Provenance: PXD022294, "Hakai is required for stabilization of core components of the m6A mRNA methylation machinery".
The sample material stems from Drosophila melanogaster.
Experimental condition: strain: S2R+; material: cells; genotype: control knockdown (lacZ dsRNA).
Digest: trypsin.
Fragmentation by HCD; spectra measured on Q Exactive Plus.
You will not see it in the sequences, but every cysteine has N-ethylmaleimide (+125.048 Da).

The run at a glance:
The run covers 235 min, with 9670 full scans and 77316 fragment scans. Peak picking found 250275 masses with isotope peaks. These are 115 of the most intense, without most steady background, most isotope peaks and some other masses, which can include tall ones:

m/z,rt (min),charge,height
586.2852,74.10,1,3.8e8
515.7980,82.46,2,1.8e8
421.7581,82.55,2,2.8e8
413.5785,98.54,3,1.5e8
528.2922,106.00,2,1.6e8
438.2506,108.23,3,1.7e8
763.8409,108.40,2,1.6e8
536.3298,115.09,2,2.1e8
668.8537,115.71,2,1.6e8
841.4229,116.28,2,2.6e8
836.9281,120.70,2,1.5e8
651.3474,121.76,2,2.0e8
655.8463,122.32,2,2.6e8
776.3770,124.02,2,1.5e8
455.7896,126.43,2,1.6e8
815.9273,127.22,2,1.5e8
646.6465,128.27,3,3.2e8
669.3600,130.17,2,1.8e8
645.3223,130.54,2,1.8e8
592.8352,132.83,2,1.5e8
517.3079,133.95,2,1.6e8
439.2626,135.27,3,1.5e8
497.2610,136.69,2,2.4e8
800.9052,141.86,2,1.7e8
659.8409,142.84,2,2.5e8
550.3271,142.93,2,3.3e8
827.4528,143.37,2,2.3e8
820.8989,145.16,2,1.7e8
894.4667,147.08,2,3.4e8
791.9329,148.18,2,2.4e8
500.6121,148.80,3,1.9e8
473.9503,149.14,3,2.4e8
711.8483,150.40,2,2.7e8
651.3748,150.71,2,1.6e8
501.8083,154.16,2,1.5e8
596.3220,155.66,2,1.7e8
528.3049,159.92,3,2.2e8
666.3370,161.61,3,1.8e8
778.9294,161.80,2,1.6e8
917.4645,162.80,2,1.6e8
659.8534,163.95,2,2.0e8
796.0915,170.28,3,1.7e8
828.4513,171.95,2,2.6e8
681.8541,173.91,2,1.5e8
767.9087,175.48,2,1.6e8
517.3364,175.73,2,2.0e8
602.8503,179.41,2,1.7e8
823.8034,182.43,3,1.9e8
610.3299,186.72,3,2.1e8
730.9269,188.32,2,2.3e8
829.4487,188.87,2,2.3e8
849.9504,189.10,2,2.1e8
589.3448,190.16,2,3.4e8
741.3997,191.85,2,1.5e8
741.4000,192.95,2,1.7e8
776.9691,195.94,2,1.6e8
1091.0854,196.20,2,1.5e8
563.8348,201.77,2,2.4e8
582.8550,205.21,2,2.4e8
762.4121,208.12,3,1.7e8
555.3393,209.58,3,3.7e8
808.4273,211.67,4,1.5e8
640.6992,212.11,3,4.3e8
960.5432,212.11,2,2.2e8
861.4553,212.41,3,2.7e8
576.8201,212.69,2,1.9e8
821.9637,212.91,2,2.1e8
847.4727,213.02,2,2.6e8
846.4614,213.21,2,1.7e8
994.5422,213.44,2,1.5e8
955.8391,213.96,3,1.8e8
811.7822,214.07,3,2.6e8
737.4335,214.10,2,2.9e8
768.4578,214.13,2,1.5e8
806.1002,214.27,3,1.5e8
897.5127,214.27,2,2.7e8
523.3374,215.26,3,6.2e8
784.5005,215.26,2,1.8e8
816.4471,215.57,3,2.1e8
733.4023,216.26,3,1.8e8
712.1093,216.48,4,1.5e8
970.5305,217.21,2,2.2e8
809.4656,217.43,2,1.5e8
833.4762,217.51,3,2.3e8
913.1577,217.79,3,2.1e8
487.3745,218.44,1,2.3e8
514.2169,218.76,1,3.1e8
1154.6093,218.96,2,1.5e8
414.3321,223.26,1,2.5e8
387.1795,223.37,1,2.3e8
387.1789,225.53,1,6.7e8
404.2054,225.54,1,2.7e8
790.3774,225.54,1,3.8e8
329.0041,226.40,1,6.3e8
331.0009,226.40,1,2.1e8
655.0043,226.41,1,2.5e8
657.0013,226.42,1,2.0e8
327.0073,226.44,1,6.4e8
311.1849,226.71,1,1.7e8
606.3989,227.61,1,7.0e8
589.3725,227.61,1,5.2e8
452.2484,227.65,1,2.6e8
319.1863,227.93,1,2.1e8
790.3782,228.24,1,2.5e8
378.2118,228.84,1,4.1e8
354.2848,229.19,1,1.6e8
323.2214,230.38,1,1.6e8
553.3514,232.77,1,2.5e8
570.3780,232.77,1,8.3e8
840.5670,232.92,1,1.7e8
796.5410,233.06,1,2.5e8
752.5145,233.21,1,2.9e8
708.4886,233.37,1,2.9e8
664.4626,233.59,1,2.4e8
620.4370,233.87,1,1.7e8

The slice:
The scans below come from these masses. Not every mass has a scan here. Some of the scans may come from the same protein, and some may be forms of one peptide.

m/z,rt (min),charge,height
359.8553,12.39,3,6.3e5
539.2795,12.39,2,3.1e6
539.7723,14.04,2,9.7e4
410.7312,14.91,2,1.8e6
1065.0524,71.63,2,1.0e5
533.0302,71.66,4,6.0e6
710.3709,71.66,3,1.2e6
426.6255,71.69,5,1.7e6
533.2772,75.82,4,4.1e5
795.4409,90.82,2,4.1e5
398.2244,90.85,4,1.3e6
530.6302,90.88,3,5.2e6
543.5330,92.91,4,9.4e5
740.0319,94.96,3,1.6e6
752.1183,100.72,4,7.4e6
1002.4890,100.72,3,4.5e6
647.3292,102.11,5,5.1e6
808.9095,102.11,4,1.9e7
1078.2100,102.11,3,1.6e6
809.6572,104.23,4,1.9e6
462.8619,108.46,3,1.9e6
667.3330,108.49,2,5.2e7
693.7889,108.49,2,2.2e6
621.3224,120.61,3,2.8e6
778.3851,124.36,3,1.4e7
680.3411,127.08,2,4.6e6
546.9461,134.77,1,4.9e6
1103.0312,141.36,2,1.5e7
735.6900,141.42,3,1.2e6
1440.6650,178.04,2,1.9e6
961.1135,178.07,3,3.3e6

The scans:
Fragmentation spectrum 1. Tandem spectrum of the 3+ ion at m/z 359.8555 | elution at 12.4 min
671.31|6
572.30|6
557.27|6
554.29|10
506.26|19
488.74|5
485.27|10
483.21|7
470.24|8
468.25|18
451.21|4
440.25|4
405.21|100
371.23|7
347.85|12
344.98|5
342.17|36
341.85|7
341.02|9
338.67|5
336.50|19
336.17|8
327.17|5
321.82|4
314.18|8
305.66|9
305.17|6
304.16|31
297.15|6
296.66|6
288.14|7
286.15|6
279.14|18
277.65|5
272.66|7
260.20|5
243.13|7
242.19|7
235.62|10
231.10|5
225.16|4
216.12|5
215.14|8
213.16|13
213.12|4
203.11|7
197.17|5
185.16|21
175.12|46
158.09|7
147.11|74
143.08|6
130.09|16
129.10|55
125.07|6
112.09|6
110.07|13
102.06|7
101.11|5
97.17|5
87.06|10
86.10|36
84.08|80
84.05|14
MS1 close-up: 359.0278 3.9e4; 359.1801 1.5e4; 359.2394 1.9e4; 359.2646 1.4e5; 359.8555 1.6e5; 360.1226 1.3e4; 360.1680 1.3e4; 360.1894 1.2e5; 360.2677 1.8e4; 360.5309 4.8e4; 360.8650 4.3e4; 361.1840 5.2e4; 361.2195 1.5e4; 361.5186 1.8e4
Ion assignments: 175.12 is y1, 304.16 is y2, 405.21 is y3, 203.11 is y3^2, 506.26 is y4, 297.15 is y5^2, 242.19 is b2, 371.23 is b3, 485.27 is b4, 572.30 is b5, 158.09 is y1-NH3, 286.15 is y2-H2O, 288.14 is y5-H2O^2, 225.16 is b2-NH3, 468.25 is b4-NH3, 554.29 is b5-H2O, 277.65 is b5-H2O^2, 101.11 is a1, 84.05 is imm(E-H2O), 84.08 is imm(K-NH3), 86.10 is imm(L/I), 87.06 is imm(N), 102.06 is imm(E), 112.09 is imm(R-NH3)
Peptide: KLENSTTER
Assignment confidence: confident

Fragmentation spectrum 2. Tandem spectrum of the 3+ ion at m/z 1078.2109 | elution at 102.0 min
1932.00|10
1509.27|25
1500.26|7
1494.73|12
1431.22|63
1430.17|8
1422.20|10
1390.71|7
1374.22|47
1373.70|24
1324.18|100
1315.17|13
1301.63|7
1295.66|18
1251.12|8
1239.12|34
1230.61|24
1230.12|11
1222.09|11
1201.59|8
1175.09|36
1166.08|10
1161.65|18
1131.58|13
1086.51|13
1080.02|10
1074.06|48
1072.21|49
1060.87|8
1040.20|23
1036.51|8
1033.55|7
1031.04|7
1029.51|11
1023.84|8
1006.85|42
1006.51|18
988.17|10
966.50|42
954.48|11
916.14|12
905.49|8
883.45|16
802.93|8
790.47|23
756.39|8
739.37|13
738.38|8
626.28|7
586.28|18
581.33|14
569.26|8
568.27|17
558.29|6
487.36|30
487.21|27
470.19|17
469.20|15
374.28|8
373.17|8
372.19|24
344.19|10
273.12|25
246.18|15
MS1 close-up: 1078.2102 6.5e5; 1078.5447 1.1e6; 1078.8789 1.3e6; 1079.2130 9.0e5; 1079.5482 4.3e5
Ion assignments: 246.18 is y2, 374.28 is y3, 487.36 is y4, 790.47 is y7, 905.49 is y8, 1033.55 is y9, 1161.65 is y10, 581.33 is y10^2, 1390.71 is y12, 802.93 is y14^2, 1932.00 is y17, 966.50 is y17^2, 1074.06 is y19^2, 1131.58 is y20^2, 1175.09 is y21^2, 1239.12 is y22^2, 1295.66 is y23^2, 1324.18 is y24^2, 1373.70 is y25^2, 1431.22 is y26^2, 1509.27 is y28^2, 1006.51 is y28^3, 1040.20 is y29^3, 273.12 is b3, 372.19 is b4, 487.21 is b5, 586.28 is b6, 756.39 is b8, 1086.51 is b11, 1301.63 is b13, 1222.09 is b23^2, 1430.17 is b27^2, 1166.08 is y21-H2O^2, 1230.12 is y22-H2O^2, 1230.61 is y22-NH3^2, 1315.17 is y24-H2O^2, 1500.26 is y28-H2O^2, 469.20 is b5-H2O, 470.19 is b5-NH3, 568.27 is b6-H2O, 569.26 is b6-NH3, 626.28 is b7-NH3, 738.38 is b8-H2O, 739.37 is b8-NH3, 344.19 is a4, 558.29 is a6, 1072.21 is precursor-H2O^3, 373.17 is internal TGVD, 1006.85 is y28^3 isotope
Peptide: NTGVDVGLQSDSKPETTLNDKQDSTDLKVK
Assignment confidence: confident

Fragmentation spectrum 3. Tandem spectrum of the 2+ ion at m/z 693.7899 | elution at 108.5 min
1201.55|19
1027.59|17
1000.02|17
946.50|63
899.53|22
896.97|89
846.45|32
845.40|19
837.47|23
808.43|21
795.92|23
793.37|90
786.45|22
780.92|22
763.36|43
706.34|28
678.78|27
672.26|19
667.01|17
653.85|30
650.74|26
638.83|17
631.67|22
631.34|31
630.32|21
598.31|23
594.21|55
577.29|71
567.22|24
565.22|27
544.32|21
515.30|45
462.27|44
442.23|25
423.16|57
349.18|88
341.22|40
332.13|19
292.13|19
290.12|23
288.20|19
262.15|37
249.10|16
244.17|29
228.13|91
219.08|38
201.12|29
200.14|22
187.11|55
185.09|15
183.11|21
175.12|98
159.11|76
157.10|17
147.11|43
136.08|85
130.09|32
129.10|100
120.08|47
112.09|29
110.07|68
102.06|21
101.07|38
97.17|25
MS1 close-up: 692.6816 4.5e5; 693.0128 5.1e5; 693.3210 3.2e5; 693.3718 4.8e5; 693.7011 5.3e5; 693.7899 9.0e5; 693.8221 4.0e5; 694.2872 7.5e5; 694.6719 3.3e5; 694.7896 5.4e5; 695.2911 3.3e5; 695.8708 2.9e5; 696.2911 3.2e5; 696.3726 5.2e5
Ion assignments: 175.12 is y1, 262.15 is y2, 349.18 is y3, 462.27 is y4, 577.29 is y5, 706.34 is y6, 793.37 is y7, 228.13 is b2, 594.21 is b5, 200.14 is a2, 102.06 is imm(E), 112.09 is imm(R-NH3)
Peptide: LNVDVSEDISSR with an iron(III) ion in place of three protons (+52.911 Da) (unlocalised)
Assignment confidence: probable

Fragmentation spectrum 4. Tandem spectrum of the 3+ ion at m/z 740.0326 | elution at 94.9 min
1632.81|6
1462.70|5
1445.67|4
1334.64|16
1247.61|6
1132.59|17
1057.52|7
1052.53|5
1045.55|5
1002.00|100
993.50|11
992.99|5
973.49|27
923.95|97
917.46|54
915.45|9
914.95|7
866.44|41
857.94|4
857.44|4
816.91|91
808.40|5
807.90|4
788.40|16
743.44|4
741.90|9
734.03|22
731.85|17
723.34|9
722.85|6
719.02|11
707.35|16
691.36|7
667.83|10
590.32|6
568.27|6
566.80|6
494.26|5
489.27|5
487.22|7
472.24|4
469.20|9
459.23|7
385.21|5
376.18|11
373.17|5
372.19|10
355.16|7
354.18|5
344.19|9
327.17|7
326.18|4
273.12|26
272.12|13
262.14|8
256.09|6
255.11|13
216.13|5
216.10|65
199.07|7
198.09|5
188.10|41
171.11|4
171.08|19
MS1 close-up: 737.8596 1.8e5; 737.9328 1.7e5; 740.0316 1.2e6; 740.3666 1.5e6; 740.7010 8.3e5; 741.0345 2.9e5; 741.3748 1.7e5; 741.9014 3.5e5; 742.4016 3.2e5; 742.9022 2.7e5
Compared with scan 2, this peptide measures about 1014.53 Da lighter. Shared peaks include that scan's b3, b4 and b5. Shifted by that mass, divided by the ion's charge: scan 2's y12 to 376.18 (y3 here), y17 to 917.46 (y8 here), y17^2 to 459.23 (y8^2 here), y19^2 to 566.80 (y10^2 here), y21^2 to 667.83 (y12^2 here).
Ion assignments: 262.14 is y2, 376.18 is y3, 489.27 is y4, 590.32 is y5, 691.36 is y6, 917.46 is y8, 459.23 is y8^2, 1045.55 is y9, 1132.59 is y10, 566.80 is y10^2, 1247.61 is y11, 1334.64 is y12, 667.83 is y12^2, 1462.70 is y13, 731.85 is y13^2, 788.40 is y14^2, 1632.81 is y15, 816.91 is y15^2, 866.44 is y16^2, 923.95 is y17^2, 973.49 is y18^2, 1002.00 is y19^2, 1052.53 is y20^2, 216.10 is b2, 273.12 is b3, 372.19 is b4, 487.22 is b5, 472.24 is y4-NH3, 1445.67 is y13-NH3, 722.85 is y13-H2O^2, 723.34 is y13-NH3^2, 807.90 is y15-H2O^2, 808.40 is y15-NH3^2, 857.44 is y16-H2O^2, 857.94 is y16-NH3^2, 914.95 is y17-H2O^2, 915.45 is y17-NH3^2, 992.99 is y19-H2O^2, 993.50 is y19-NH3^2, 198.09 is b2-H2O, 199.07 is b2-NH3, 255.11 is b3-H2O, 256.09 is b3-NH3, 354.18 is b4-H2O, 355.16 is b4-NH3, 469.20 is b5-H2O, 568.27 is b6-H2O, 188.10 is a2, 344.19 is a4, 734.03 is precursor-H2O^3, 171.11 is internal GL, 216.13 is internal SK, 272.12 is internal GVD, 373.17 is internal TGVD, 385.21 is internal DVGL
Peptide: NTGVDVGLQSDSKPETTLNDK
Assignment confidence: confident

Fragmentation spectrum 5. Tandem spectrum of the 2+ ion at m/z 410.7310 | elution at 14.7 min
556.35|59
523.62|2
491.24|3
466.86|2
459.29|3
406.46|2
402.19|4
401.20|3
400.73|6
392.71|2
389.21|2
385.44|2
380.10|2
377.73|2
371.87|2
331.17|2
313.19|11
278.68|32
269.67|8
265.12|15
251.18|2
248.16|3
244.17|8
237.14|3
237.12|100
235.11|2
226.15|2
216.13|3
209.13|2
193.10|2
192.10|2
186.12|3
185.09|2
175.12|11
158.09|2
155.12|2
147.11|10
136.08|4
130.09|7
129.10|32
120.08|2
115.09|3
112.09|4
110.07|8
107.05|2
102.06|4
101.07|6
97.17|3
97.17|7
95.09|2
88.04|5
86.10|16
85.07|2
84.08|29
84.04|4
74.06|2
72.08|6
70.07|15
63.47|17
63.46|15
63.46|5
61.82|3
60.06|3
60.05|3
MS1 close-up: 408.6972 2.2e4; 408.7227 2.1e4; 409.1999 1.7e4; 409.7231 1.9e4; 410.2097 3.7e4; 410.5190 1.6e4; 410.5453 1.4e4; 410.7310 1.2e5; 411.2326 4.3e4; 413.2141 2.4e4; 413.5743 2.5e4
Ion assignments: 147.11 is y1, 244.17 is y2, 459.29 is y4, 556.35 is y5, 278.68 is y5^2, 265.12 is b2, 129.10 is y1-H2O, 130.09 is y1-NH3, 226.15 is y2-H2O, 269.67 is y5-H2O^2, 74.06 is a1, 237.12 is a2, 185.09 is internal PS, 216.13 is internal SK, 313.19 is internal PSK, 60.05 is imm(S), 70.07 is imm(P), 84.08 is imm(K-NH3), 136.08 is imm(Y)
Peptide: TYPSKPK
Assignment confidence: probable

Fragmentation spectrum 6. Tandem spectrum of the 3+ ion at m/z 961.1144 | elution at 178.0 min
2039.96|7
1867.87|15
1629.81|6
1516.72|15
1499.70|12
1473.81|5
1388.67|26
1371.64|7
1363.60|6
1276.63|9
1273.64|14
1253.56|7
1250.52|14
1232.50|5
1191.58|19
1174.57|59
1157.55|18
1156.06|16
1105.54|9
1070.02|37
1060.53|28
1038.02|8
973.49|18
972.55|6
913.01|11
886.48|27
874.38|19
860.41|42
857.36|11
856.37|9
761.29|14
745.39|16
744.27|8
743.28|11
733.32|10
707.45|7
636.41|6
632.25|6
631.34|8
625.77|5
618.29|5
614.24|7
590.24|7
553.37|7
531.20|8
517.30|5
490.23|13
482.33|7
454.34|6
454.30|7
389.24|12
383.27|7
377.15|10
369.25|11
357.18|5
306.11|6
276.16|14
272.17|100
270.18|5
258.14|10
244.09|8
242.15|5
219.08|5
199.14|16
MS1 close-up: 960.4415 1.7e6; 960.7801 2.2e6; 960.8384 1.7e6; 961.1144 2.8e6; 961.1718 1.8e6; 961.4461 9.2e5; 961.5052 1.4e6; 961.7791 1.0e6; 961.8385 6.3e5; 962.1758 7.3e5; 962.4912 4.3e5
Ion assignments: 276.16 is y2, 389.24 is y3, 517.30 is y4, 631.34 is y5, 745.39 is y6, 860.41 is y7, 973.49 is y8, 1060.53 is y9, 1174.57 is y10, 1273.64 is y11, 1388.67 is y12, 1516.72 is y13, 1629.81 is y14, 531.20 is b5, 632.25 is b6, 761.29 is b7, 874.38 is b8, 1250.52 is b12, 1363.60 is b13, 258.14 is y2-H2O, 1157.55 is y10-NH3, 1371.64 is y12-NH3, 1499.70 is y13-NH3, 614.24 is b6-H2O, 743.28 is b7-H2O, 744.27 is b7-NH3, 856.37 is b8-H2O, 857.36 is b8-NH3, 1232.50 is b12-H2O, 219.08 is internal AM[Oxidation], 242.15 is internal LQ, 244.09 is internal QD, 306.11 is internal SAM[Oxidation], 357.18 is internal LQD, 377.15 is internal SAM[Oxidation]A
Peptide: NATDETEISAM[Oxidation]ALQDVNSLDNNQIEK isolated at M+2
Assignment confidence: confident

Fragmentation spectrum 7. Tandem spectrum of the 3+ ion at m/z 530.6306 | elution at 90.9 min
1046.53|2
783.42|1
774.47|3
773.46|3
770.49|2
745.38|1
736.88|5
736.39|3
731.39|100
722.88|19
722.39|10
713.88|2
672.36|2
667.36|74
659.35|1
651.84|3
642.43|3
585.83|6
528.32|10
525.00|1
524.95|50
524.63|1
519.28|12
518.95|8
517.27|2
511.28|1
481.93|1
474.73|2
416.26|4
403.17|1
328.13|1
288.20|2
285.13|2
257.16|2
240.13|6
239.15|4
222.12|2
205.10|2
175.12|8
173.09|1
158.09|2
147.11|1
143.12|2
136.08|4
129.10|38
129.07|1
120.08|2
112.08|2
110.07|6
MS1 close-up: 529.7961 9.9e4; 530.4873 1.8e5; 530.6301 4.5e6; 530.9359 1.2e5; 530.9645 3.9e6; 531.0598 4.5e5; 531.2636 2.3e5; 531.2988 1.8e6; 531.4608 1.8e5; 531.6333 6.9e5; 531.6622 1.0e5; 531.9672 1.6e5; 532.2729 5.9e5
Ion assignments: 175.12 is y1, 288.20 is y2, 416.26 is y3, 642.43 is y5, 770.49 is y6, 528.32 is y8^2, 585.83 is y9^2, 667.36 is y10^2, 731.39 is y11^2, 257.16 is b2, 474.73 is b7^2, 651.84 is b10^2, 158.09 is y1-NH3, 722.39 is y11-H2O^2, 722.88 is y11-NH3^2, 239.15 is b2-H2O, 240.13 is b2-NH3, 120.08 is b2-H2O^2, 524.63 is precursor-H2O^3, 524.95 is precursor-NH3^3, 136.08 is imm(Y)
Peptide: KQYDREQLLQLR
Assignment confidence: confident

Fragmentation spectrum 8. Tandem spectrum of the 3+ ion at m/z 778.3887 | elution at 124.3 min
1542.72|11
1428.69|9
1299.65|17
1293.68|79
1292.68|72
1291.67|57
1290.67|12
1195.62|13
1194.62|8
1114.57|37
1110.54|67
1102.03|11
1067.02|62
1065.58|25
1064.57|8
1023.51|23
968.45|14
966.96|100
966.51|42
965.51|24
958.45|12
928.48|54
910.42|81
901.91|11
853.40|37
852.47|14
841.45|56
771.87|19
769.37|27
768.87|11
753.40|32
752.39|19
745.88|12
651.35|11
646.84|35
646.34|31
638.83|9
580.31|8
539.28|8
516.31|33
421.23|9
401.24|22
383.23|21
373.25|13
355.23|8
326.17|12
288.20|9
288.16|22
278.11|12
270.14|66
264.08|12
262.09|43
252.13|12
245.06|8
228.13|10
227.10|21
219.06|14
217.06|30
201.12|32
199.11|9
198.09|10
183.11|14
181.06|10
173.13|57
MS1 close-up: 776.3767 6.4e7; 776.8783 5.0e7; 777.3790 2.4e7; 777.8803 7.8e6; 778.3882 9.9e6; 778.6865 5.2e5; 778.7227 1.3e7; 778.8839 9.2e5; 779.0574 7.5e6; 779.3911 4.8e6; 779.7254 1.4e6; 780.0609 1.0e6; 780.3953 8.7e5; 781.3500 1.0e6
Ion assignments: 516.31 is y5, 841.45 is y8, 421.23 is y8^2, 928.48 is y9, 1114.57 is y10, 1299.65 is y12, 1428.69 is y13, 1542.72 is y14, 771.87 is y14^2, 853.40 is y15^2, 910.42 is y16^2, 966.96 is y17^2, 1023.51 is y18^2, 1067.02 is y19^2, 1110.54 is y20^2, 201.12 is b2, 288.16 is b3, 401.24 is b4, 901.91 is y16-NH3^2, 958.45 is y17-NH3^2, 1102.03 is y20-NH3^2, 183.11 is b2-H2O, 270.14 is b3-H2O, 383.23 is b4-H2O, 173.13 is a2, 373.25 is a4, 228.13 is internal IN, 278.11 is internal NY
Peptide: ISSIINYNEGQWSPNNPSGKK
Assignment confidence: confident

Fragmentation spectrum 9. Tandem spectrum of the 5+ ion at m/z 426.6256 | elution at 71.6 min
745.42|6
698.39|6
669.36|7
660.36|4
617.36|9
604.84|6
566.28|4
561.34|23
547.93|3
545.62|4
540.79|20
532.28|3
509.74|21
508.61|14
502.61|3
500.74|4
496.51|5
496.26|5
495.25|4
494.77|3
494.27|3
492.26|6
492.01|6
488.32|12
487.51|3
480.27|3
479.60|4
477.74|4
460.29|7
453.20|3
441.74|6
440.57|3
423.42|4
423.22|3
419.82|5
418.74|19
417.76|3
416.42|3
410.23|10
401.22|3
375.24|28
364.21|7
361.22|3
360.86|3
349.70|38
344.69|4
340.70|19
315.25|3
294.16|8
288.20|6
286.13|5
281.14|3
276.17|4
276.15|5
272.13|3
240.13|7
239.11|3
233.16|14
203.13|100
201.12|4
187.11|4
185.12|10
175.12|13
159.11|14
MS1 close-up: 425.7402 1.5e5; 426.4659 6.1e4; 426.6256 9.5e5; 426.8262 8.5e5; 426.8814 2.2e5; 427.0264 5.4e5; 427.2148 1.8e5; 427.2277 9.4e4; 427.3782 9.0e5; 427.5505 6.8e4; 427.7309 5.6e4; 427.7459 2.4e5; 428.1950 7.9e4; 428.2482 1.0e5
Ion assignments: 175.12 is y1, 288.20 is y2, 375.24 is y3, 488.32 is y4, 617.36 is y5, 745.42 is y6, 441.74 is y7^2, 492.26 is y8^2, 540.79 is y9^2, 360.86 is y9^3, 604.84 is y10^2, 669.36 is y11^2, 479.60 is y12^3, 508.61 is y13^3, 276.17 is b2, 547.93 is b14^3, 364.21 is y6-H2O^2, 532.28 is y9-NH3^2, 660.36 is y11-H2O^2, 423.22 is precursor-NH3^5, 423.42 is precursor-NH3^5 isotope
Peptide: FKDSQSVEKPTHQELSLR
Assignment confidence: confident

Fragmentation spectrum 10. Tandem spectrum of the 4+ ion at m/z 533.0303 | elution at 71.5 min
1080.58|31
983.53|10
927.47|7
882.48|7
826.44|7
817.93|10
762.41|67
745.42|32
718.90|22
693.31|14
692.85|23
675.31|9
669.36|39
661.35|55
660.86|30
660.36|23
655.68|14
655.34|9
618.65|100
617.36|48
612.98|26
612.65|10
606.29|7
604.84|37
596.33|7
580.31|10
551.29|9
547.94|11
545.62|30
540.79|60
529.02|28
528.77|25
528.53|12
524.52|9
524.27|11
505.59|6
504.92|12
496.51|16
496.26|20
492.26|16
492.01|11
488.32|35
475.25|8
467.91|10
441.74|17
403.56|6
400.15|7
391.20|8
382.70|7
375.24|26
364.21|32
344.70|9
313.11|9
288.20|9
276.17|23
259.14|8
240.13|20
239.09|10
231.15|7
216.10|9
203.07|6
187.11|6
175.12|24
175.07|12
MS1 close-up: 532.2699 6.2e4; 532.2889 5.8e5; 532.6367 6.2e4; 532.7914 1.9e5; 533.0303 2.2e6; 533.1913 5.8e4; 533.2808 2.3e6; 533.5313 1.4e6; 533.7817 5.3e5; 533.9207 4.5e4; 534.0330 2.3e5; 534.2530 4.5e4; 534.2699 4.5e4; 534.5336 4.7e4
The same neutral mass as scan 9, in a different charge state and at about the same time. The peaks in common include that scan's y3, y4, y5, y6, y7^2, y9^2, y10^2 and y11^2.
Ion assignments: 175.12 is y1, 288.20 is y2, 375.24 is y3, 488.32 is y4, 617.36 is y5, 745.42 is y6, 882.48 is y7, 441.74 is y7^2, 983.53 is y8, 1080.58 is y9, 540.79 is y9^2, 604.84 is y10^2, 403.56 is y10^3, 669.36 is y11^2, 718.90 is y12^2, 762.41 is y13^2, 826.44 is y14^2, 551.29 is y14^3, 580.31 is y15^3, 927.47 is y16^2, 618.65 is y16^3, 661.35 is y17^3, 496.26 is y17^4, 276.17 is b2, 391.20 is b3, 606.29 is b5, 692.85 is b12^2, 504.92 is b13^3, 547.94 is b14^3, 364.21 is y6-H2O^2, 596.33 is y10-NH3^2, 660.36 is y11-H2O^2, 817.93 is y14-NH3^2, 259.14 is b2-NH3, 675.31 is b6-H2O, 528.53 is precursor-H2O^4, 528.77 is precursor-NH3^4, 175.07 is internal DS-CO, 187.11 is internal SV, 203.07 is internal DS, 216.10 is internal SQ, 496.51 is y17^4 isotope, 529.02 is precursor-NH3^4 isotope, 660.86 is y11-H2O^2 isotope
Peptide: FKDSQSVEKPTHQELSLR
Assignment confidence: confident

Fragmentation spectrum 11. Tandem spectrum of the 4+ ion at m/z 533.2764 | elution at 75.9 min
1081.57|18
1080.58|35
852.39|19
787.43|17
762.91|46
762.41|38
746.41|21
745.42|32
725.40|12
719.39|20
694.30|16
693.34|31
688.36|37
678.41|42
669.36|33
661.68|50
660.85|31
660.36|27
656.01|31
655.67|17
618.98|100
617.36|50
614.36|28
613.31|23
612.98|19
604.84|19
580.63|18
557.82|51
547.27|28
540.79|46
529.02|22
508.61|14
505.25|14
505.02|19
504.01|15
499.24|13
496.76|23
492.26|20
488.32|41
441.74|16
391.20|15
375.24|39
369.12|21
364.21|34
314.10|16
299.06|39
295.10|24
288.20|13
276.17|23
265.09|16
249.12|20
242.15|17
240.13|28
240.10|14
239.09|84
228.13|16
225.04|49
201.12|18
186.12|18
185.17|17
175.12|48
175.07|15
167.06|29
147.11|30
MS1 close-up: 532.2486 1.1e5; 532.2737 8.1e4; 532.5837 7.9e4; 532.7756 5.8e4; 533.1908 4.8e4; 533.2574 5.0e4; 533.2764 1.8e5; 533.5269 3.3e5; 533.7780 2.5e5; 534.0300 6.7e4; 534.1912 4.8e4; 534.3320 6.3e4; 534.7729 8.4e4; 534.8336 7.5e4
Relative to scan 10, this peptide measures about 0.98 Da heavier. Shared peaks include that scan's y5, y6, y7^2, y9, y9^2, y10^2, y11^2 and y13^2. Moved by the same mass, divided by the ion's charge: scan 10's b12^2 to 693.34, b13^3 to 505.25, y15^3 to 580.63, y16^3 to 618.98, y17^3 to 661.68.
Ion assignments: 175.12 is y1, 288.20 is y2, 375.24 is y3, 488.32 is y4, 617.36 is y5, 745.42 is y6, 441.74 is y7^2, 1080.58 is y9, 540.79 is y9^2, 604.84 is y10^2, 669.36 is y11^2, 762.41 is y13^2, 508.61 is y13^3, 580.63 is y15^3, 618.98 is y16^3, 661.68 is y17^3, 276.17 is b2, 391.20 is b3, 694.30 is b6, 693.34 is b12^2, 505.25 is b13^3, 364.21 is y6-H2O^2, 660.36 is y11-H2O^2, 660.85 is y11-NH3^2, 529.02 is precursor-NH3^4, 201.12 is internal LS, 762.91 is y13^2 isotope
Peptide: FKDSQ[Deamidated]SVEKPTHQELSLR
Assignment confidence: probable

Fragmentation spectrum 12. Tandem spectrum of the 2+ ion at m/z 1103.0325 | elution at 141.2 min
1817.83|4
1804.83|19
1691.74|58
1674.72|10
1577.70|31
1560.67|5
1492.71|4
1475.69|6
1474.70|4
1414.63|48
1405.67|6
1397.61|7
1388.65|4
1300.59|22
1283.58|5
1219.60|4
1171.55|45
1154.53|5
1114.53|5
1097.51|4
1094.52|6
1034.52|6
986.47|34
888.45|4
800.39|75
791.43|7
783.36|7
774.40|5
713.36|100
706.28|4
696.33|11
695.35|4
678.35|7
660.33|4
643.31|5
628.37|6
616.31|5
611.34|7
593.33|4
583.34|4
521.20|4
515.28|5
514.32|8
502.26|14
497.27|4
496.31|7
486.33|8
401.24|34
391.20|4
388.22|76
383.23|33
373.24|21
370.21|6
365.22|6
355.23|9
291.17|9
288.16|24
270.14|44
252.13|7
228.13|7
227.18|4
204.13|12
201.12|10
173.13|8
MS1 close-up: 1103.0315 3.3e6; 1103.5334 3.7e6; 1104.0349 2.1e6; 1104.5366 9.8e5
Compared with scan 8, the neutral mass is about 128.09 Da lighter. Recurring here: scan 8's b2, b3 and b4. Shifted by that mass: that scan's y5 to 388.22 (y4 here), y8 to 713.36 (y7 here), y9 to 800.39 (y8 here), y10 to 986.47 (y9 here), y12 to 1171.55 (y11 here).
Ion assignments: 204.13 is y2, 291.17 is y3, 388.22 is y4, 502.26 is y5, 616.31 is y6, 713.36 is y7, 800.39 is y8, 986.47 is y9, 1114.53 is y10, 1171.55 is y11, 1300.59 is y12, 1414.63 is y13, 1577.70 is y14, 1691.74 is y15, 1804.83 is y16, 201.12 is b2, 288.16 is b3, 401.24 is b4, 514.32 is b5, 628.37 is b6, 791.43 is b7, 1034.52 is b9, 1219.60 is b11, 1405.67 is b12, 1492.71 is b13, 370.21 is y4-H2O, 695.35 is y7-H2O, 696.33 is y7-NH3, 783.36 is y8-NH3, 1097.51 is y10-NH3, 1154.53 is y11-NH3, 1397.61 is y13-NH3, 1560.67 is y14-NH3, 1674.72 is y15-NH3, 270.14 is b3-H2O, 383.23 is b4-H2O, 496.31 is b5-H2O, 611.34 is b6-NH3, 774.40 is b7-NH3, 888.45 is b8-NH3, 1388.65 is b12-NH3, 1474.70 is b13-H2O, 1475.69 is b13-NH3, 173.13 is a2, 373.24 is a4, 486.33 is a5, 1094.52 is precursor-NH3^2, 227.18 is internal II, 228.13 is internal IN, 391.20 is internal INY, 521.20 is internal NYNE
Peptide: ISSIINYNEGQWSPNNPSGK
Assignment confidence: confident

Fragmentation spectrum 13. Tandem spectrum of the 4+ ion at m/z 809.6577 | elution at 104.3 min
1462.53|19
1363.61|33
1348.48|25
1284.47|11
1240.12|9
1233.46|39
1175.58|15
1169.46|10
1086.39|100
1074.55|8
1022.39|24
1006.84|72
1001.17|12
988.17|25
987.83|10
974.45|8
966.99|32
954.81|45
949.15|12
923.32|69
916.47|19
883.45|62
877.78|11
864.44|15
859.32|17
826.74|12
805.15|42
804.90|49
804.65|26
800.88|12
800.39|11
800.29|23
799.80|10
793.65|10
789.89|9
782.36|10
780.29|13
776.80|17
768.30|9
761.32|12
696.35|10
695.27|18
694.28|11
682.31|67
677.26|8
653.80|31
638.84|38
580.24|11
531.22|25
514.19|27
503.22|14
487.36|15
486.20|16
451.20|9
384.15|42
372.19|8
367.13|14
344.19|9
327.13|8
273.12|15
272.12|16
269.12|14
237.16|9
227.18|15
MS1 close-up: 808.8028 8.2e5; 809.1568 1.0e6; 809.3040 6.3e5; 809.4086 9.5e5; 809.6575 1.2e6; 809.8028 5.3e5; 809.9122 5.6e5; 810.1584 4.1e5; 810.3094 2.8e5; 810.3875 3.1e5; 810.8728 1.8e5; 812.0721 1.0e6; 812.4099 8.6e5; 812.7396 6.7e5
Ion assignments: 487.36 is y4, 638.84 is y11^2, 696.35 is y12^2, 966.99 is y17^2, 1074.55 is y19^2, 1175.58 is y21^2, 826.74 is y22^3, 864.44 is y23^3, 883.45 is y24^3, 916.47 is y25^3, 954.81 is y26^3, 987.83 is y27^3, 1006.84 is y28^3, 273.12 is b3, 372.19 is b4, 344.19 is a4, 804.65 is precursor-H2O^4, 804.90 is precursor-NH3^4, 272.12 is internal GVD, 805.15 is precursor-NH3^4 isotope, 988.17 is y27^3 isotope
Peptide: NTGVDVGLQSDSKPETTLN[Deamidated]DKQDSTDLKVK isolated at M+2
Assignment confidence: possible

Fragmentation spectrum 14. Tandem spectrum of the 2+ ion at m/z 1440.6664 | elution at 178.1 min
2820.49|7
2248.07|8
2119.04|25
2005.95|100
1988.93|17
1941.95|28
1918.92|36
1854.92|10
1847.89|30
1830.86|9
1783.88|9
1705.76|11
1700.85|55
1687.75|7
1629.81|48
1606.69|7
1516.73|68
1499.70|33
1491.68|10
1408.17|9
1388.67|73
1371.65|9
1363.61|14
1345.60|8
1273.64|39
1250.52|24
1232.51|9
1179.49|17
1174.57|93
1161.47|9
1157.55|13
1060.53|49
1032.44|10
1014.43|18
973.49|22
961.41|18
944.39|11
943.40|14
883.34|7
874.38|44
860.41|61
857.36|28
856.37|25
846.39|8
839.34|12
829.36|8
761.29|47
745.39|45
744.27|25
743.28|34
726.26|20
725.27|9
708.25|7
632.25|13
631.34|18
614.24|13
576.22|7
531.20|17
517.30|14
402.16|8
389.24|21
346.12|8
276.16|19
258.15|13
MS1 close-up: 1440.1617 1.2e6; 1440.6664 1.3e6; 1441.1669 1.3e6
Ion assignments: 276.16 is y2, 389.24 is y3, 517.30 is y4, 631.34 is y5, 745.39 is y6, 860.41 is y7, 973.49 is y8, 1060.53 is y9, 1174.57 is y10, 1273.64 is y11, 1388.67 is y12, 1516.73 is y13, 1629.81 is y14, 1700.85 is y15, 1847.89 is y16, 1918.92 is y17, 2005.95 is y18, 2119.04 is y19, 2248.07 is y20, 402.16 is b4, 531.20 is b5, 632.25 is b6, 761.29 is b7, 874.38 is b8, 961.41 is b9, 1032.44 is b10, 1179.49 is b11, 1250.52 is b12, 1363.61 is b13, 1491.68 is b14, 1606.69 is b15, 1705.76 is b16, 258.15 is y2-H2O, 1157.55 is y10-NH3, 1371.65 is y12-NH3, 1499.70 is y13-NH3, 1783.88 is y16-CH4SO, 1830.86 is y16-NH3, 1854.92 is y17-CH4SO, 1941.95 is y18-CH4SO, 1988.93 is y18-NH3, 614.24 is b6-H2O, 743.28 is b7-H2O, 744.27 is b7-NH3, 856.37 is b8-H2O, 857.36 is b8-NH3, 943.40 is b9-H2O, 944.39 is b9-NH3, 1014.43 is b10-H2O, 1161.47 is b11-H2O, 1232.51 is b12-H2O, 1345.60 is b13-H2O, 1687.75 is b16-H2O, 846.39 is a8, 1408.17 is precursor-CH4SO^2, 346.12 is internal TDE
Peptide: NATDETEISAM[Oxidation]ALQDVNSLDNNQIEK isolated at M+1
Assignment confidence: confident

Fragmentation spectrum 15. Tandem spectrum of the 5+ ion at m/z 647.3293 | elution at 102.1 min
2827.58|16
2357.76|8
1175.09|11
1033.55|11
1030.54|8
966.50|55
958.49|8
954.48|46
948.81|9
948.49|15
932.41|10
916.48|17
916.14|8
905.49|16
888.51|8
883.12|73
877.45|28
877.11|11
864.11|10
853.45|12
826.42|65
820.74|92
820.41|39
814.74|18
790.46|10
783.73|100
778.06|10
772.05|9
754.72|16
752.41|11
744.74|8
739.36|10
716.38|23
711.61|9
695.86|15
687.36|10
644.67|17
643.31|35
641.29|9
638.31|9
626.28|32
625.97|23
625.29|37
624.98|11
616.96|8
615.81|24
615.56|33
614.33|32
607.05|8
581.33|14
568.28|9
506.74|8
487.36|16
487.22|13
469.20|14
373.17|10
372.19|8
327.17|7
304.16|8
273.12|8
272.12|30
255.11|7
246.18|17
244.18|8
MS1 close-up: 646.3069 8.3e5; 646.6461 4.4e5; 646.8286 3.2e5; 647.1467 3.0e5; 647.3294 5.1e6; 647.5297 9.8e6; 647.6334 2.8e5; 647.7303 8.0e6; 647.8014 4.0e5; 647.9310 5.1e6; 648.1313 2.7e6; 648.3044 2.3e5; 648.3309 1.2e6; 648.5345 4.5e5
Same neutral mass as scan 2, at another charge and at about the same time. Shared peaks include scan 2's y2, y4, y7, y8, y9, y10^2, y17^2 and y21^2.
Ion assignments: 246.18 is y2, 487.36 is y4, 244.18 is y4^2, 790.46 is y7, 905.49 is y8, 1033.55 is y9, 581.33 is y10^2, 695.86 is y12^2, 752.41 is y13^2, 853.45 is y15^2, 966.50 is y17^2, 644.67 is y17^3, 1030.54 is y18^2, 716.38 is y19^3, 754.72 is y20^3, 1175.09 is y21^2, 783.73 is y21^3, 826.42 is y22^3, 864.11 is y23^3, 883.12 is y24^3, 916.14 is y25^3, 954.48 is y26^3, 273.12 is b3, 372.19 is b4, 487.22 is b5, 643.31 is b7, 255.11 is b3-H2O, 469.20 is b5-H2O, 568.28 is b6-H2O, 625.29 is b7-H2O, 626.28 is b7-NH3, 739.36 is b8-NH3, 272.12 is internal GVD, 373.17 is internal TGVD, 916.48 is y25^3 isotope
Peptide: NTGVDVGLQSDSKPETTLNDKQDSTDLKVK
Assignment confidence: confident

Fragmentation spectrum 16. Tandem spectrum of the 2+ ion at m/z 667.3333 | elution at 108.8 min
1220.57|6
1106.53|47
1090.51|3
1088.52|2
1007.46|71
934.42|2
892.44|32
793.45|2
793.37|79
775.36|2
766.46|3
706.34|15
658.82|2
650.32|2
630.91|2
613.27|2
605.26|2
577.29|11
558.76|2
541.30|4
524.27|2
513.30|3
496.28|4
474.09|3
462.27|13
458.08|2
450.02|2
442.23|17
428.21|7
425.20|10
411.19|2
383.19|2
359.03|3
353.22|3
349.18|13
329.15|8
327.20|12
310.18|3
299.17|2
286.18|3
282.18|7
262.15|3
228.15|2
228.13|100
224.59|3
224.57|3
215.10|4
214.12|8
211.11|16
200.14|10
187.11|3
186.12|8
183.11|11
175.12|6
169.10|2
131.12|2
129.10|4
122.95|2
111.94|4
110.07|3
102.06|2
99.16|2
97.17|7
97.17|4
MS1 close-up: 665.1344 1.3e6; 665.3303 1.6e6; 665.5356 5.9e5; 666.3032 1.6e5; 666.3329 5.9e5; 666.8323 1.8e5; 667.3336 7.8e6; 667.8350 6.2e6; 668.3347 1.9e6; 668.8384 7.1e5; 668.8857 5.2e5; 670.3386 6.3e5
Compared with scan 3, the neutral mass is about 52.91 Da lighter. Shared peaks include that scan's b2, y1, y2, y3, y4, y5, y6 and y7. Moved by the same mass: that scan's b5 to 541.30.
Ion assignments: 175.12 is y1, 262.15 is y2, 349.18 is y3, 462.27 is y4, 577.29 is y5, 706.34 is y6, 793.37 is y7, 892.44 is y8, 1007.46 is y9, 1106.53 is y10, 1220.57 is y11, 228.13 is b2, 327.20 is b3, 442.23 is b4, 541.30 is b5, 775.36 is y7-H2O, 1088.52 is y10-H2O, 211.11 is b2-NH3, 310.18 is b3-NH3, 425.20 is b4-NH3, 524.27 is b5-NH3, 200.14 is a2, 513.30 is a5, 658.82 is precursor-NH3^2, 169.10 is internal VS-H2O, 186.12 is internal NV-CO, 187.11 is internal VS, 214.12 is internal NV, 215.10 is internal VD, 329.15 is internal NVD, 428.21 is internal NVDV, 102.06 is imm(E)
Peptide: LNVDVSEDISSR
Assignment confidence: confident

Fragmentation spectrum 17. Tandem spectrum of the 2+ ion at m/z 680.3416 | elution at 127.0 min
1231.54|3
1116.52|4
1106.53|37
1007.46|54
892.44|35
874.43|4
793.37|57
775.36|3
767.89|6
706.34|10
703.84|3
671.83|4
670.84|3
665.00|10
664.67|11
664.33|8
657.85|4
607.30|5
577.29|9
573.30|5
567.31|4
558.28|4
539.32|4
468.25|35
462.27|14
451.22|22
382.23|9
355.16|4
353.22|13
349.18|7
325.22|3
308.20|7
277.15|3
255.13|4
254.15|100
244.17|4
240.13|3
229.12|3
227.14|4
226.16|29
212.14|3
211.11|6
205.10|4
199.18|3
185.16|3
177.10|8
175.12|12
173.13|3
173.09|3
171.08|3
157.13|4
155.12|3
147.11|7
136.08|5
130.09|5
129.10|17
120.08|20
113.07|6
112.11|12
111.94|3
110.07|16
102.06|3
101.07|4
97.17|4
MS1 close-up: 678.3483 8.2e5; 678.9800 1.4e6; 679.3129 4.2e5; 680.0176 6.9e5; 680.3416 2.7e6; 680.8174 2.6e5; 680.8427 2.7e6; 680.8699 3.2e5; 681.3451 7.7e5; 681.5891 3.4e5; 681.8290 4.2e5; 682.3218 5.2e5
Relative to scan 16, this peptide measures about 26.02 Da heavier. The peaks in common include that scan's y3, y4, y5, y6, y7, y8, y9 and y10. Shifted by that mass: scan 16's b2 to 254.15, b3 to 353.22, b4 to 468.25, b5 to 567.31.
Ion assignments: 175.12 is y1, 349.18 is y3, 462.27 is y4, 577.29 is y5, 706.34 is y6, 793.37 is y7, 892.44 is y8, 1007.46 is y9, 1106.53 is y10, 254.15 is b2, 353.22 is b3, 468.25 is b4, 567.31 is b5, 775.36 is y7-H2O, 874.43 is y8-H2O, 451.22 is b4-NH3, 112.11 is a1, 226.16 is a2, 325.22 is a3, 539.32 is a5, 671.83 is precursor-NH3^2, 229.12 is internal DI, 102.06 is imm(E)
Peptide: [Delta:H(2)C(2)]-LNVDVSEDISSR
Assignment confidence: probable

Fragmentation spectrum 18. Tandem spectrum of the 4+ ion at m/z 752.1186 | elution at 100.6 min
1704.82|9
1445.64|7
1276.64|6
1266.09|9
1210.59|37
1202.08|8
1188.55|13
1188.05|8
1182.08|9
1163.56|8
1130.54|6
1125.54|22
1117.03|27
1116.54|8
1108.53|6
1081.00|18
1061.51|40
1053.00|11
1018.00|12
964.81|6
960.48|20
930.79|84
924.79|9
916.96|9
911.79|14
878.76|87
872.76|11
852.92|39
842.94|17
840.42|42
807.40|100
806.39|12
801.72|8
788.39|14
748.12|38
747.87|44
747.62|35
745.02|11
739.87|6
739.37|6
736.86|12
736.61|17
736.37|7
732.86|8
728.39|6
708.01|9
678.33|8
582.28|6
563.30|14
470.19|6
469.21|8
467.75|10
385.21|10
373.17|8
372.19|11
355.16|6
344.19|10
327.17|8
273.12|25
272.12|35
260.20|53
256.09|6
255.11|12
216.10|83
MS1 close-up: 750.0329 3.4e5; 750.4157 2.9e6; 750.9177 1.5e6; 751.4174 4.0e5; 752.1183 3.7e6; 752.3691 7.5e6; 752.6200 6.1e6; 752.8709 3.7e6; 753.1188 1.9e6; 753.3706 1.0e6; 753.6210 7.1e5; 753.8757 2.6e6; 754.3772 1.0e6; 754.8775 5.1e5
Relative to scan 15, the neutral mass is about 227.16 Da lighter. Recurring here: that scan's b3 and b4. Shifted by that mass, divided by the ion's charge: that scan's y4 to 260.20 (y2 here), y7 to 563.30 (y5 here), y8 to 678.33 (y6 here), y9 to 806.39 (y7 here), y10^2 to 467.75 (y8^2 here).
Ion assignments: 260.20 is y2, 563.30 is y5, 678.33 is y6, 806.39 is y7, 467.75 is y8^2, 1163.56 is y10, 582.28 is y10^2, 1276.64 is y11, 739.87 is y13^2, 1704.82 is y15, 852.92 is y15^2, 916.96 is y16^2, 960.48 is y17^2, 1018.00 is y18^2, 1061.51 is y19^2, 708.01 is y19^3, 1125.54 is y20^2, 1182.08 is y21^2, 788.39 is y21^3, 1210.59 is y22^2, 807.40 is y22^3, 840.42 is y23^3, 878.76 is y24^3, 911.79 is y25^3, 930.79 is y26^3, 216.10 is b2, 273.12 is b3, 372.19 is b4, 1053.00 is y19-NH3^2, 1116.54 is y20-H2O^2, 1117.03 is y20-NH3^2, 1202.08 is y22-NH3^2, 255.11 is b3-H2O, 256.09 is b3-NH3, 355.16 is b4-NH3, 469.21 is b5-H2O, 470.19 is b5-NH3, 739.37 is b8-NH3, 344.19 is a4, 747.62 is precursor-H2O^4, 747.87 is precursor-NH3^4, 272.12 is internal GVD, 373.17 is internal TGVD, 385.21 is internal DVGL, 748.12 is precursor-NH3^4 isotope
Peptide: NTGVDVGLQSDSKPETTLNDKQDSTDLK
Assignment confidence: confident

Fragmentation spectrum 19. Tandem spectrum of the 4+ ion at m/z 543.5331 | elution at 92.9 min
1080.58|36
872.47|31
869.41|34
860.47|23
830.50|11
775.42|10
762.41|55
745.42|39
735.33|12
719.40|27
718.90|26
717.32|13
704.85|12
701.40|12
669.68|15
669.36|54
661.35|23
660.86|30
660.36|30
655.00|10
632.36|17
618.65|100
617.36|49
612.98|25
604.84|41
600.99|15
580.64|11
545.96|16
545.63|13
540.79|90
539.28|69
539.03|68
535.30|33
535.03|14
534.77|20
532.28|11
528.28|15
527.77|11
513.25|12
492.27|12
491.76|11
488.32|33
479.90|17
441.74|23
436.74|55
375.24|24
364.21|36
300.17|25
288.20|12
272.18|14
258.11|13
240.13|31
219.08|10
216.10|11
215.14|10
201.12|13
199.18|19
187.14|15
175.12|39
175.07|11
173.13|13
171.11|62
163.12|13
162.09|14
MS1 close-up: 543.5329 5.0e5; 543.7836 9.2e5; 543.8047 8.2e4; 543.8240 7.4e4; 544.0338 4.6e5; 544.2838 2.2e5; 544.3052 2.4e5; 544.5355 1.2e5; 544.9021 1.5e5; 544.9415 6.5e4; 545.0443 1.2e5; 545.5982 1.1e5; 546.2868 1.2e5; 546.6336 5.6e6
Relative to scan 10, this peptide measures about 42.01 Da heavier. Shared peaks include that scan's y9, y9^2, y10^2, y11^2, y12^2, y13^2, y16^3 and y17^3.
Ion assignments: 175.12 is y1, 288.20 is y2, 375.24 is y3, 488.32 is y4, 617.36 is y5, 745.42 is y6, 441.74 is y7^2, 492.27 is y8^2, 1080.58 is y9, 540.79 is y9^2, 604.84 is y10^2, 669.36 is y11^2, 718.90 is y12^2, 762.41 is y13^2, 618.65 is y16^3, 661.35 is y17^3, 735.33 is b6, 364.21 is y6-H2O^2, 532.28 is y9-NH3^2, 660.36 is y11-H2O^2, 300.17 is b2-H2O, 717.32 is b6-H2O, 704.85 is b12-H2O^2, 162.09 is a1, 539.03 is precursor-H2O^4, 539.28 is precursor-NH3^4, 173.13 is internal LS-CO, 201.12 is internal LS, 216.10 is internal SQ, 258.11 is internal QE, 660.86 is y11-H2O^2 isotope, 719.40 is y12^2 isotope
Peptide: [Acetyl]-FKDSQSVEKPTHQELSLR
Assignment confidence: likely

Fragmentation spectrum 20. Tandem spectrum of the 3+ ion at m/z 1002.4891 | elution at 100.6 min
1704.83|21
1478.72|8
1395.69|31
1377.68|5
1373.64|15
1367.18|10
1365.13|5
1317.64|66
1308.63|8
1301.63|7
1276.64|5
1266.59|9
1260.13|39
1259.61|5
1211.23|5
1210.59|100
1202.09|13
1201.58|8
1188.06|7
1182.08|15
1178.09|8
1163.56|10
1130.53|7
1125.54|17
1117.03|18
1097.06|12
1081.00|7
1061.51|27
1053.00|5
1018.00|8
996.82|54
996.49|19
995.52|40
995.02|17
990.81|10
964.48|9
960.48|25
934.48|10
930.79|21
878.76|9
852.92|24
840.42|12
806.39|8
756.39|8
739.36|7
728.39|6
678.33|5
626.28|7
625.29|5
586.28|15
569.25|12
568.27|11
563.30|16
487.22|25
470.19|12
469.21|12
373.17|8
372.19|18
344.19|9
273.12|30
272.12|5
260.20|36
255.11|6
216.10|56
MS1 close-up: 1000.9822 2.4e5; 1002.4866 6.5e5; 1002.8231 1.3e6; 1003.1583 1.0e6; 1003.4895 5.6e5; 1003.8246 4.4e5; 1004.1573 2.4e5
Same neutral mass as scan 18, in a different charge state and at about the same time. Recurring here: scan 18's y15^2, y17^2, y18^2, y19^2, y20^2, y21^2, y22^2 and y26^3.
Ion assignments: 260.20 is y2, 563.30 is y5, 678.33 is y6, 806.39 is y7, 934.48 is y8, 1163.56 is y10, 1276.64 is y11, 1377.68 is y12, 1478.72 is y13, 1704.83 is y15, 852.92 is y15^2, 960.48 is y17^2, 1018.00 is y18^2, 1061.51 is y19^2, 1125.54 is y20^2, 1182.08 is y21^2, 1210.59 is y22^2, 1260.13 is y23^2, 1317.64 is y24^2, 1367.18 is y25^2, 1395.69 is y26^2, 930.79 is y26^3, 964.48 is y27^3, 216.10 is b2, 273.12 is b3, 372.19 is b4, 487.22 is b5, 586.28 is b6, 756.39 is b8, 1301.63 is b13, 1373.64 is b26^2, 1259.61 is y11-NH3, 1053.00 is y19-NH3^2, 1117.03 is y20-NH3^2, 1201.58 is y22-H2O^2, 1202.09 is y22-NH3^2, 1308.63 is y24-H2O^2, 255.11 is b3-H2O, 469.21 is b5-H2O, 470.19 is b5-NH3, 568.27 is b6-H2O, 569.25 is b6-NH3, 625.29 is b7-H2O, 626.28 is b7-NH3, 739.36 is b8-NH3, 1365.13 is b26-NH3^2, 344.19 is a4, 728.39 is a8, 996.49 is precursor-H2O^3, 996.82 is precursor-NH3^3, 272.12 is internal GVD, 373.17 is internal TGVD
Peptide: NTGVDVGLQSDSKPETTLNDKQDSTDLK
Assignment confidence: confident

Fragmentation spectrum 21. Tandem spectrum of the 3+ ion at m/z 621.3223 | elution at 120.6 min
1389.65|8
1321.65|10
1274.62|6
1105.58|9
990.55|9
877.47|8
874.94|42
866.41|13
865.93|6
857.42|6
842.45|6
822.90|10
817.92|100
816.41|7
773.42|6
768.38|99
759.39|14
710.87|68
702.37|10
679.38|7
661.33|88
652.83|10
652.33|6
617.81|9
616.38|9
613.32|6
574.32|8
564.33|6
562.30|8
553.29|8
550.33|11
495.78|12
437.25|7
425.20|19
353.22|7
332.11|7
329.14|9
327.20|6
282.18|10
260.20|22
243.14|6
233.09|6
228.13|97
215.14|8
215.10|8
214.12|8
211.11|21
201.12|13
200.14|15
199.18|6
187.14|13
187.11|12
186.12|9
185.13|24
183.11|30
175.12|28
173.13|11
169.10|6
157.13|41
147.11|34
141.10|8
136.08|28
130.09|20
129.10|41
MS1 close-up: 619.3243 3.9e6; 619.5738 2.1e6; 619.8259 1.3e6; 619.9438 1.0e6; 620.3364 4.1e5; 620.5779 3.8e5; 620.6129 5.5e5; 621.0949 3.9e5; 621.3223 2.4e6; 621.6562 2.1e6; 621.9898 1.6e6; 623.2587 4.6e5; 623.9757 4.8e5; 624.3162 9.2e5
Relative to scan 16, this peptide measures about 528.29 Da heavier. The peaks in common include scan 16's b2 and b3. Shifted by that mass: that scan's y3 to 877.47 (y8 here), y4 to 990.55 (y9 here), y5 to 1105.58 (y10 here), y7 to 1321.65 (y12 here).
Ion assignments: 147.11 is y1, 260.20 is y2, 877.47 is y8, 990.55 is y9, 495.78 is y9^2, 1105.58 is y10, 553.29 is y10^2, 617.81 is y11^2, 1321.65 is y12, 661.33 is y12^2, 710.87 is y13^2, 768.38 is y14^2, 817.92 is y15^2, 874.94 is y16^2, 228.13 is b2, 327.20 is b3, 129.10 is y1-H2O, 130.09 is y1-NH3, 201.12 is y4-NH3^2, 773.42 is y7-NH3, 652.33 is y12-H2O^2, 865.93 is y16-H2O^2, 866.41 is y16-NH3^2, 211.11 is b2-NH3, 425.20 is b4-NH3, 200.14 is a2, 157.13 is internal AI-CO, 169.10 is internal VS-H2O, 185.13 is internal AI, 186.12 is internal NV-CO, 187.11 is internal VS, 214.12 is internal NV, 215.10 is internal VD, 329.14 is internal NVD, 332.11 is internal SED
Peptide: LNVDVSEDISSRESAIK
Assignment confidence: confident

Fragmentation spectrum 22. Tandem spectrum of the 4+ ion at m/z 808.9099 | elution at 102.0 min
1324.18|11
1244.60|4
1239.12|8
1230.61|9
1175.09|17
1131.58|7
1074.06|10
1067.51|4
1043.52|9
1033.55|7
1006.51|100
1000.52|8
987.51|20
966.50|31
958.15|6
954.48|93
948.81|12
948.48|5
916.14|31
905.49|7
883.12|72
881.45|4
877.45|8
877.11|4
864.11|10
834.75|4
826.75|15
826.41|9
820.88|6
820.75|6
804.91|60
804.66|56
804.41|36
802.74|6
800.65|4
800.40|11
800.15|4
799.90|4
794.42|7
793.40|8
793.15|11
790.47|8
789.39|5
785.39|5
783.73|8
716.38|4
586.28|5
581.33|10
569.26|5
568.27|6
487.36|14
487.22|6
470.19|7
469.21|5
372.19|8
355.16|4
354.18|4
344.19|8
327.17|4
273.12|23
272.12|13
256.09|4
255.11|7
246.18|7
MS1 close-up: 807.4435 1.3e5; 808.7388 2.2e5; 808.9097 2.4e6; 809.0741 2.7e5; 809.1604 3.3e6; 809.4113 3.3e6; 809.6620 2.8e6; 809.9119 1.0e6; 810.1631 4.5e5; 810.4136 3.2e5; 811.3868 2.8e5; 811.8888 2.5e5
The same neutral mass as scan 2, in a different charge state and at about the same time. The peaks in common include that scan's y10^2, y17^2, y19^2, y20^2, y21^2, y22^2, y24^2 and y28^3.
Ion assignments: 246.18 is y2, 487.36 is y4, 790.47 is y7, 905.49 is y8, 1033.55 is y9, 581.33 is y10^2, 966.50 is y17^2, 1074.06 is y19^2, 716.38 is y19^3, 1131.58 is y20^2, 1175.09 is y21^2, 783.73 is y21^3, 1239.12 is y22^2, 826.41 is y22^3, 864.11 is y23^3, 1324.18 is y24^2, 883.12 is y24^3, 916.14 is y25^3, 954.48 is y26^3, 987.51 is y27^3, 1006.51 is y28^3, 273.12 is b3, 372.19 is b4, 487.22 is b5, 586.28 is b6, 794.42 is y14-NH3^2, 1230.61 is y22-NH3^2, 255.11 is b3-H2O, 256.09 is b3-NH3, 354.18 is b4-H2O, 355.16 is b4-NH3, 469.21 is b5-H2O, 470.19 is b5-NH3, 568.27 is b6-H2O, 569.26 is b6-NH3, 344.19 is a4, 804.41 is precursor-H2O^4, 804.66 is precursor-NH3^4, 272.12 is internal GVD, 804.91 is precursor-NH3^4 isotope, 826.75 is y22^3 isotope
Peptide: NTGVDVGLQSDSKPETTLNDKQDSTDLKVK
Assignment confidence: confident

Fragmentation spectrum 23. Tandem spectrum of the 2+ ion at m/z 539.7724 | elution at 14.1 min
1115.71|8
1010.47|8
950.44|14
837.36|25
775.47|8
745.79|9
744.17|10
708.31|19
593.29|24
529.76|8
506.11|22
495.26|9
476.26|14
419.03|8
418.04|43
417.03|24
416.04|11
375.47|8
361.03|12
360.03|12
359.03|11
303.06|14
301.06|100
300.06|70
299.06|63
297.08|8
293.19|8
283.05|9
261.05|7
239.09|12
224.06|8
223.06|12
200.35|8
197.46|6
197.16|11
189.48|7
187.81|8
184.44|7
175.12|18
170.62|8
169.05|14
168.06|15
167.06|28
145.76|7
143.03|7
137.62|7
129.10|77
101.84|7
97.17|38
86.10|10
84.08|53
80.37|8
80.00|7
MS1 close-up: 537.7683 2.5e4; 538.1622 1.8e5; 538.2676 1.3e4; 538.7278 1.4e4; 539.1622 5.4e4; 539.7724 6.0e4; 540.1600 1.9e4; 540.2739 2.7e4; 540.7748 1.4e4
Ion assignments: 175.12 is y1, 593.29 is y5, 708.31 is y6, 837.36 is y7, 950.44 is y8, 84.08 is imm(K-NH3), 86.10 is imm(L/I)
Peptide: KLEN[Deamidated]STTER
Assignment confidence: probable

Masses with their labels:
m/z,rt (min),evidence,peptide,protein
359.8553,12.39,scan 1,KLENSTTER,eIF4G1
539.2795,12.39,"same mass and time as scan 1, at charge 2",KLENSTTER,eIF4G1
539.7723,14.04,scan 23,KLEN[Deamidated]STTER,eIF4G1
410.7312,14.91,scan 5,TYPSKPK,eIF4G1
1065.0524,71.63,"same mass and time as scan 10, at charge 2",FKDSQSVEKPTHQELSLR,eIF4G1
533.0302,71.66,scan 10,FKDSQSVEKPTHQELSLR,eIF4G1
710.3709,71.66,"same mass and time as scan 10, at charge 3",FKDSQSVEKPTHQELSLR,eIF4G1
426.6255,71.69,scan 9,FKDSQSVEKPTHQELSLR,eIF4G1
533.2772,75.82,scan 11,FKDSQ[Deamidated]SVEKPTHQELSLR,eIF4G1
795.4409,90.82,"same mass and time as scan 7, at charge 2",KQYDREQLLQLR,eIF4G1
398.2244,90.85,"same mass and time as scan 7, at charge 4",KQYDREQLLQLR,eIF4G1
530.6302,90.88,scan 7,KQYDREQLLQLR,eIF4G1
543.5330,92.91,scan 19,[Acetyl]-FKDSQSVEKPTHQELSLR (uncertain),"eIF4G1, if the peptide is right"
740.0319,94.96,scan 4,NTGVDVGLQSDSKPETTLNDK,eIF4G1
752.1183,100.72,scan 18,NTGVDVGLQSDSKPETTLNDKQDSTDLK,eIF4G1
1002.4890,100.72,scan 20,NTGVDVGLQSDSKPETTLNDKQDSTDLK,eIF4G1
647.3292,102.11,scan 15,NTGVDVGLQSDSKPETTLNDKQDSTDLKVK,eIF4G1
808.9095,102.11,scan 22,NTGVDVGLQSDSKPETTLNDKQDSTDLKVK,eIF4G1
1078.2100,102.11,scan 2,NTGVDVGLQSDSKPETTLNDKQDSTDLKVK,eIF4G1
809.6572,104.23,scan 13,NTGVDVGLQSDSKPETTLN[Deamidated]DKQDSTDLKVK isolated at M+2 (uncertain),"eIF4G1, if the peptide is right"
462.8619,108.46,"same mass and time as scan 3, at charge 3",LNVDVSEDISSR + an iron(III) ion in place of three protons (+52.911 Da) (site open),eIF4G1
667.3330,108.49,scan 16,LNVDVSEDISSR,eIF4G1
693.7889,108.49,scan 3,"LNVDVSEDISSR, carrying an iron(III) ion in place of three protons (+52.911 Da) at an undetermined site",eIF4G1
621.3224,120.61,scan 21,LNVDVSEDISSRESAIK,eIF4G1
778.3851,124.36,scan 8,ISSIINYNEGQWSPNNPSGKK,eIF4G1
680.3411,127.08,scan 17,[Delta:H(2)C(2)]-LNVDVSEDISSR,eIF4G1
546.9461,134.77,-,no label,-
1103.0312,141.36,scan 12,ISSIINYNEGQWSPNNPSGK,eIF4G1
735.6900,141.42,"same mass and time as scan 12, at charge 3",ISSIINYNEGQWSPNNPSGK,eIF4G1
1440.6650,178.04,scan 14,NATDETEISAM[Oxidation]ALQDVNSLDNNQIEK isolated at M+1,eIF4G1
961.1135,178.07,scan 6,NATDETEISAM[Oxidation]ALQDVNSLDNNQIEK isolated at M+2,eIF4G1

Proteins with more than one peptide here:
- Scans 1, 2, 3, 4, 5, 6, 7, 8, 9, 10, 11, 12, 14, 15, 16, 17, 18, 20, 21, 22 and 23: 12 peptides of Eukaryotic translation initiation factor 4G1, isoform B (eIF4G1, A8DZ29). These scans cover residues 736-812, 818-847 and 852-883 of its 1919 residues. Scans 13 and 19 may belong here too.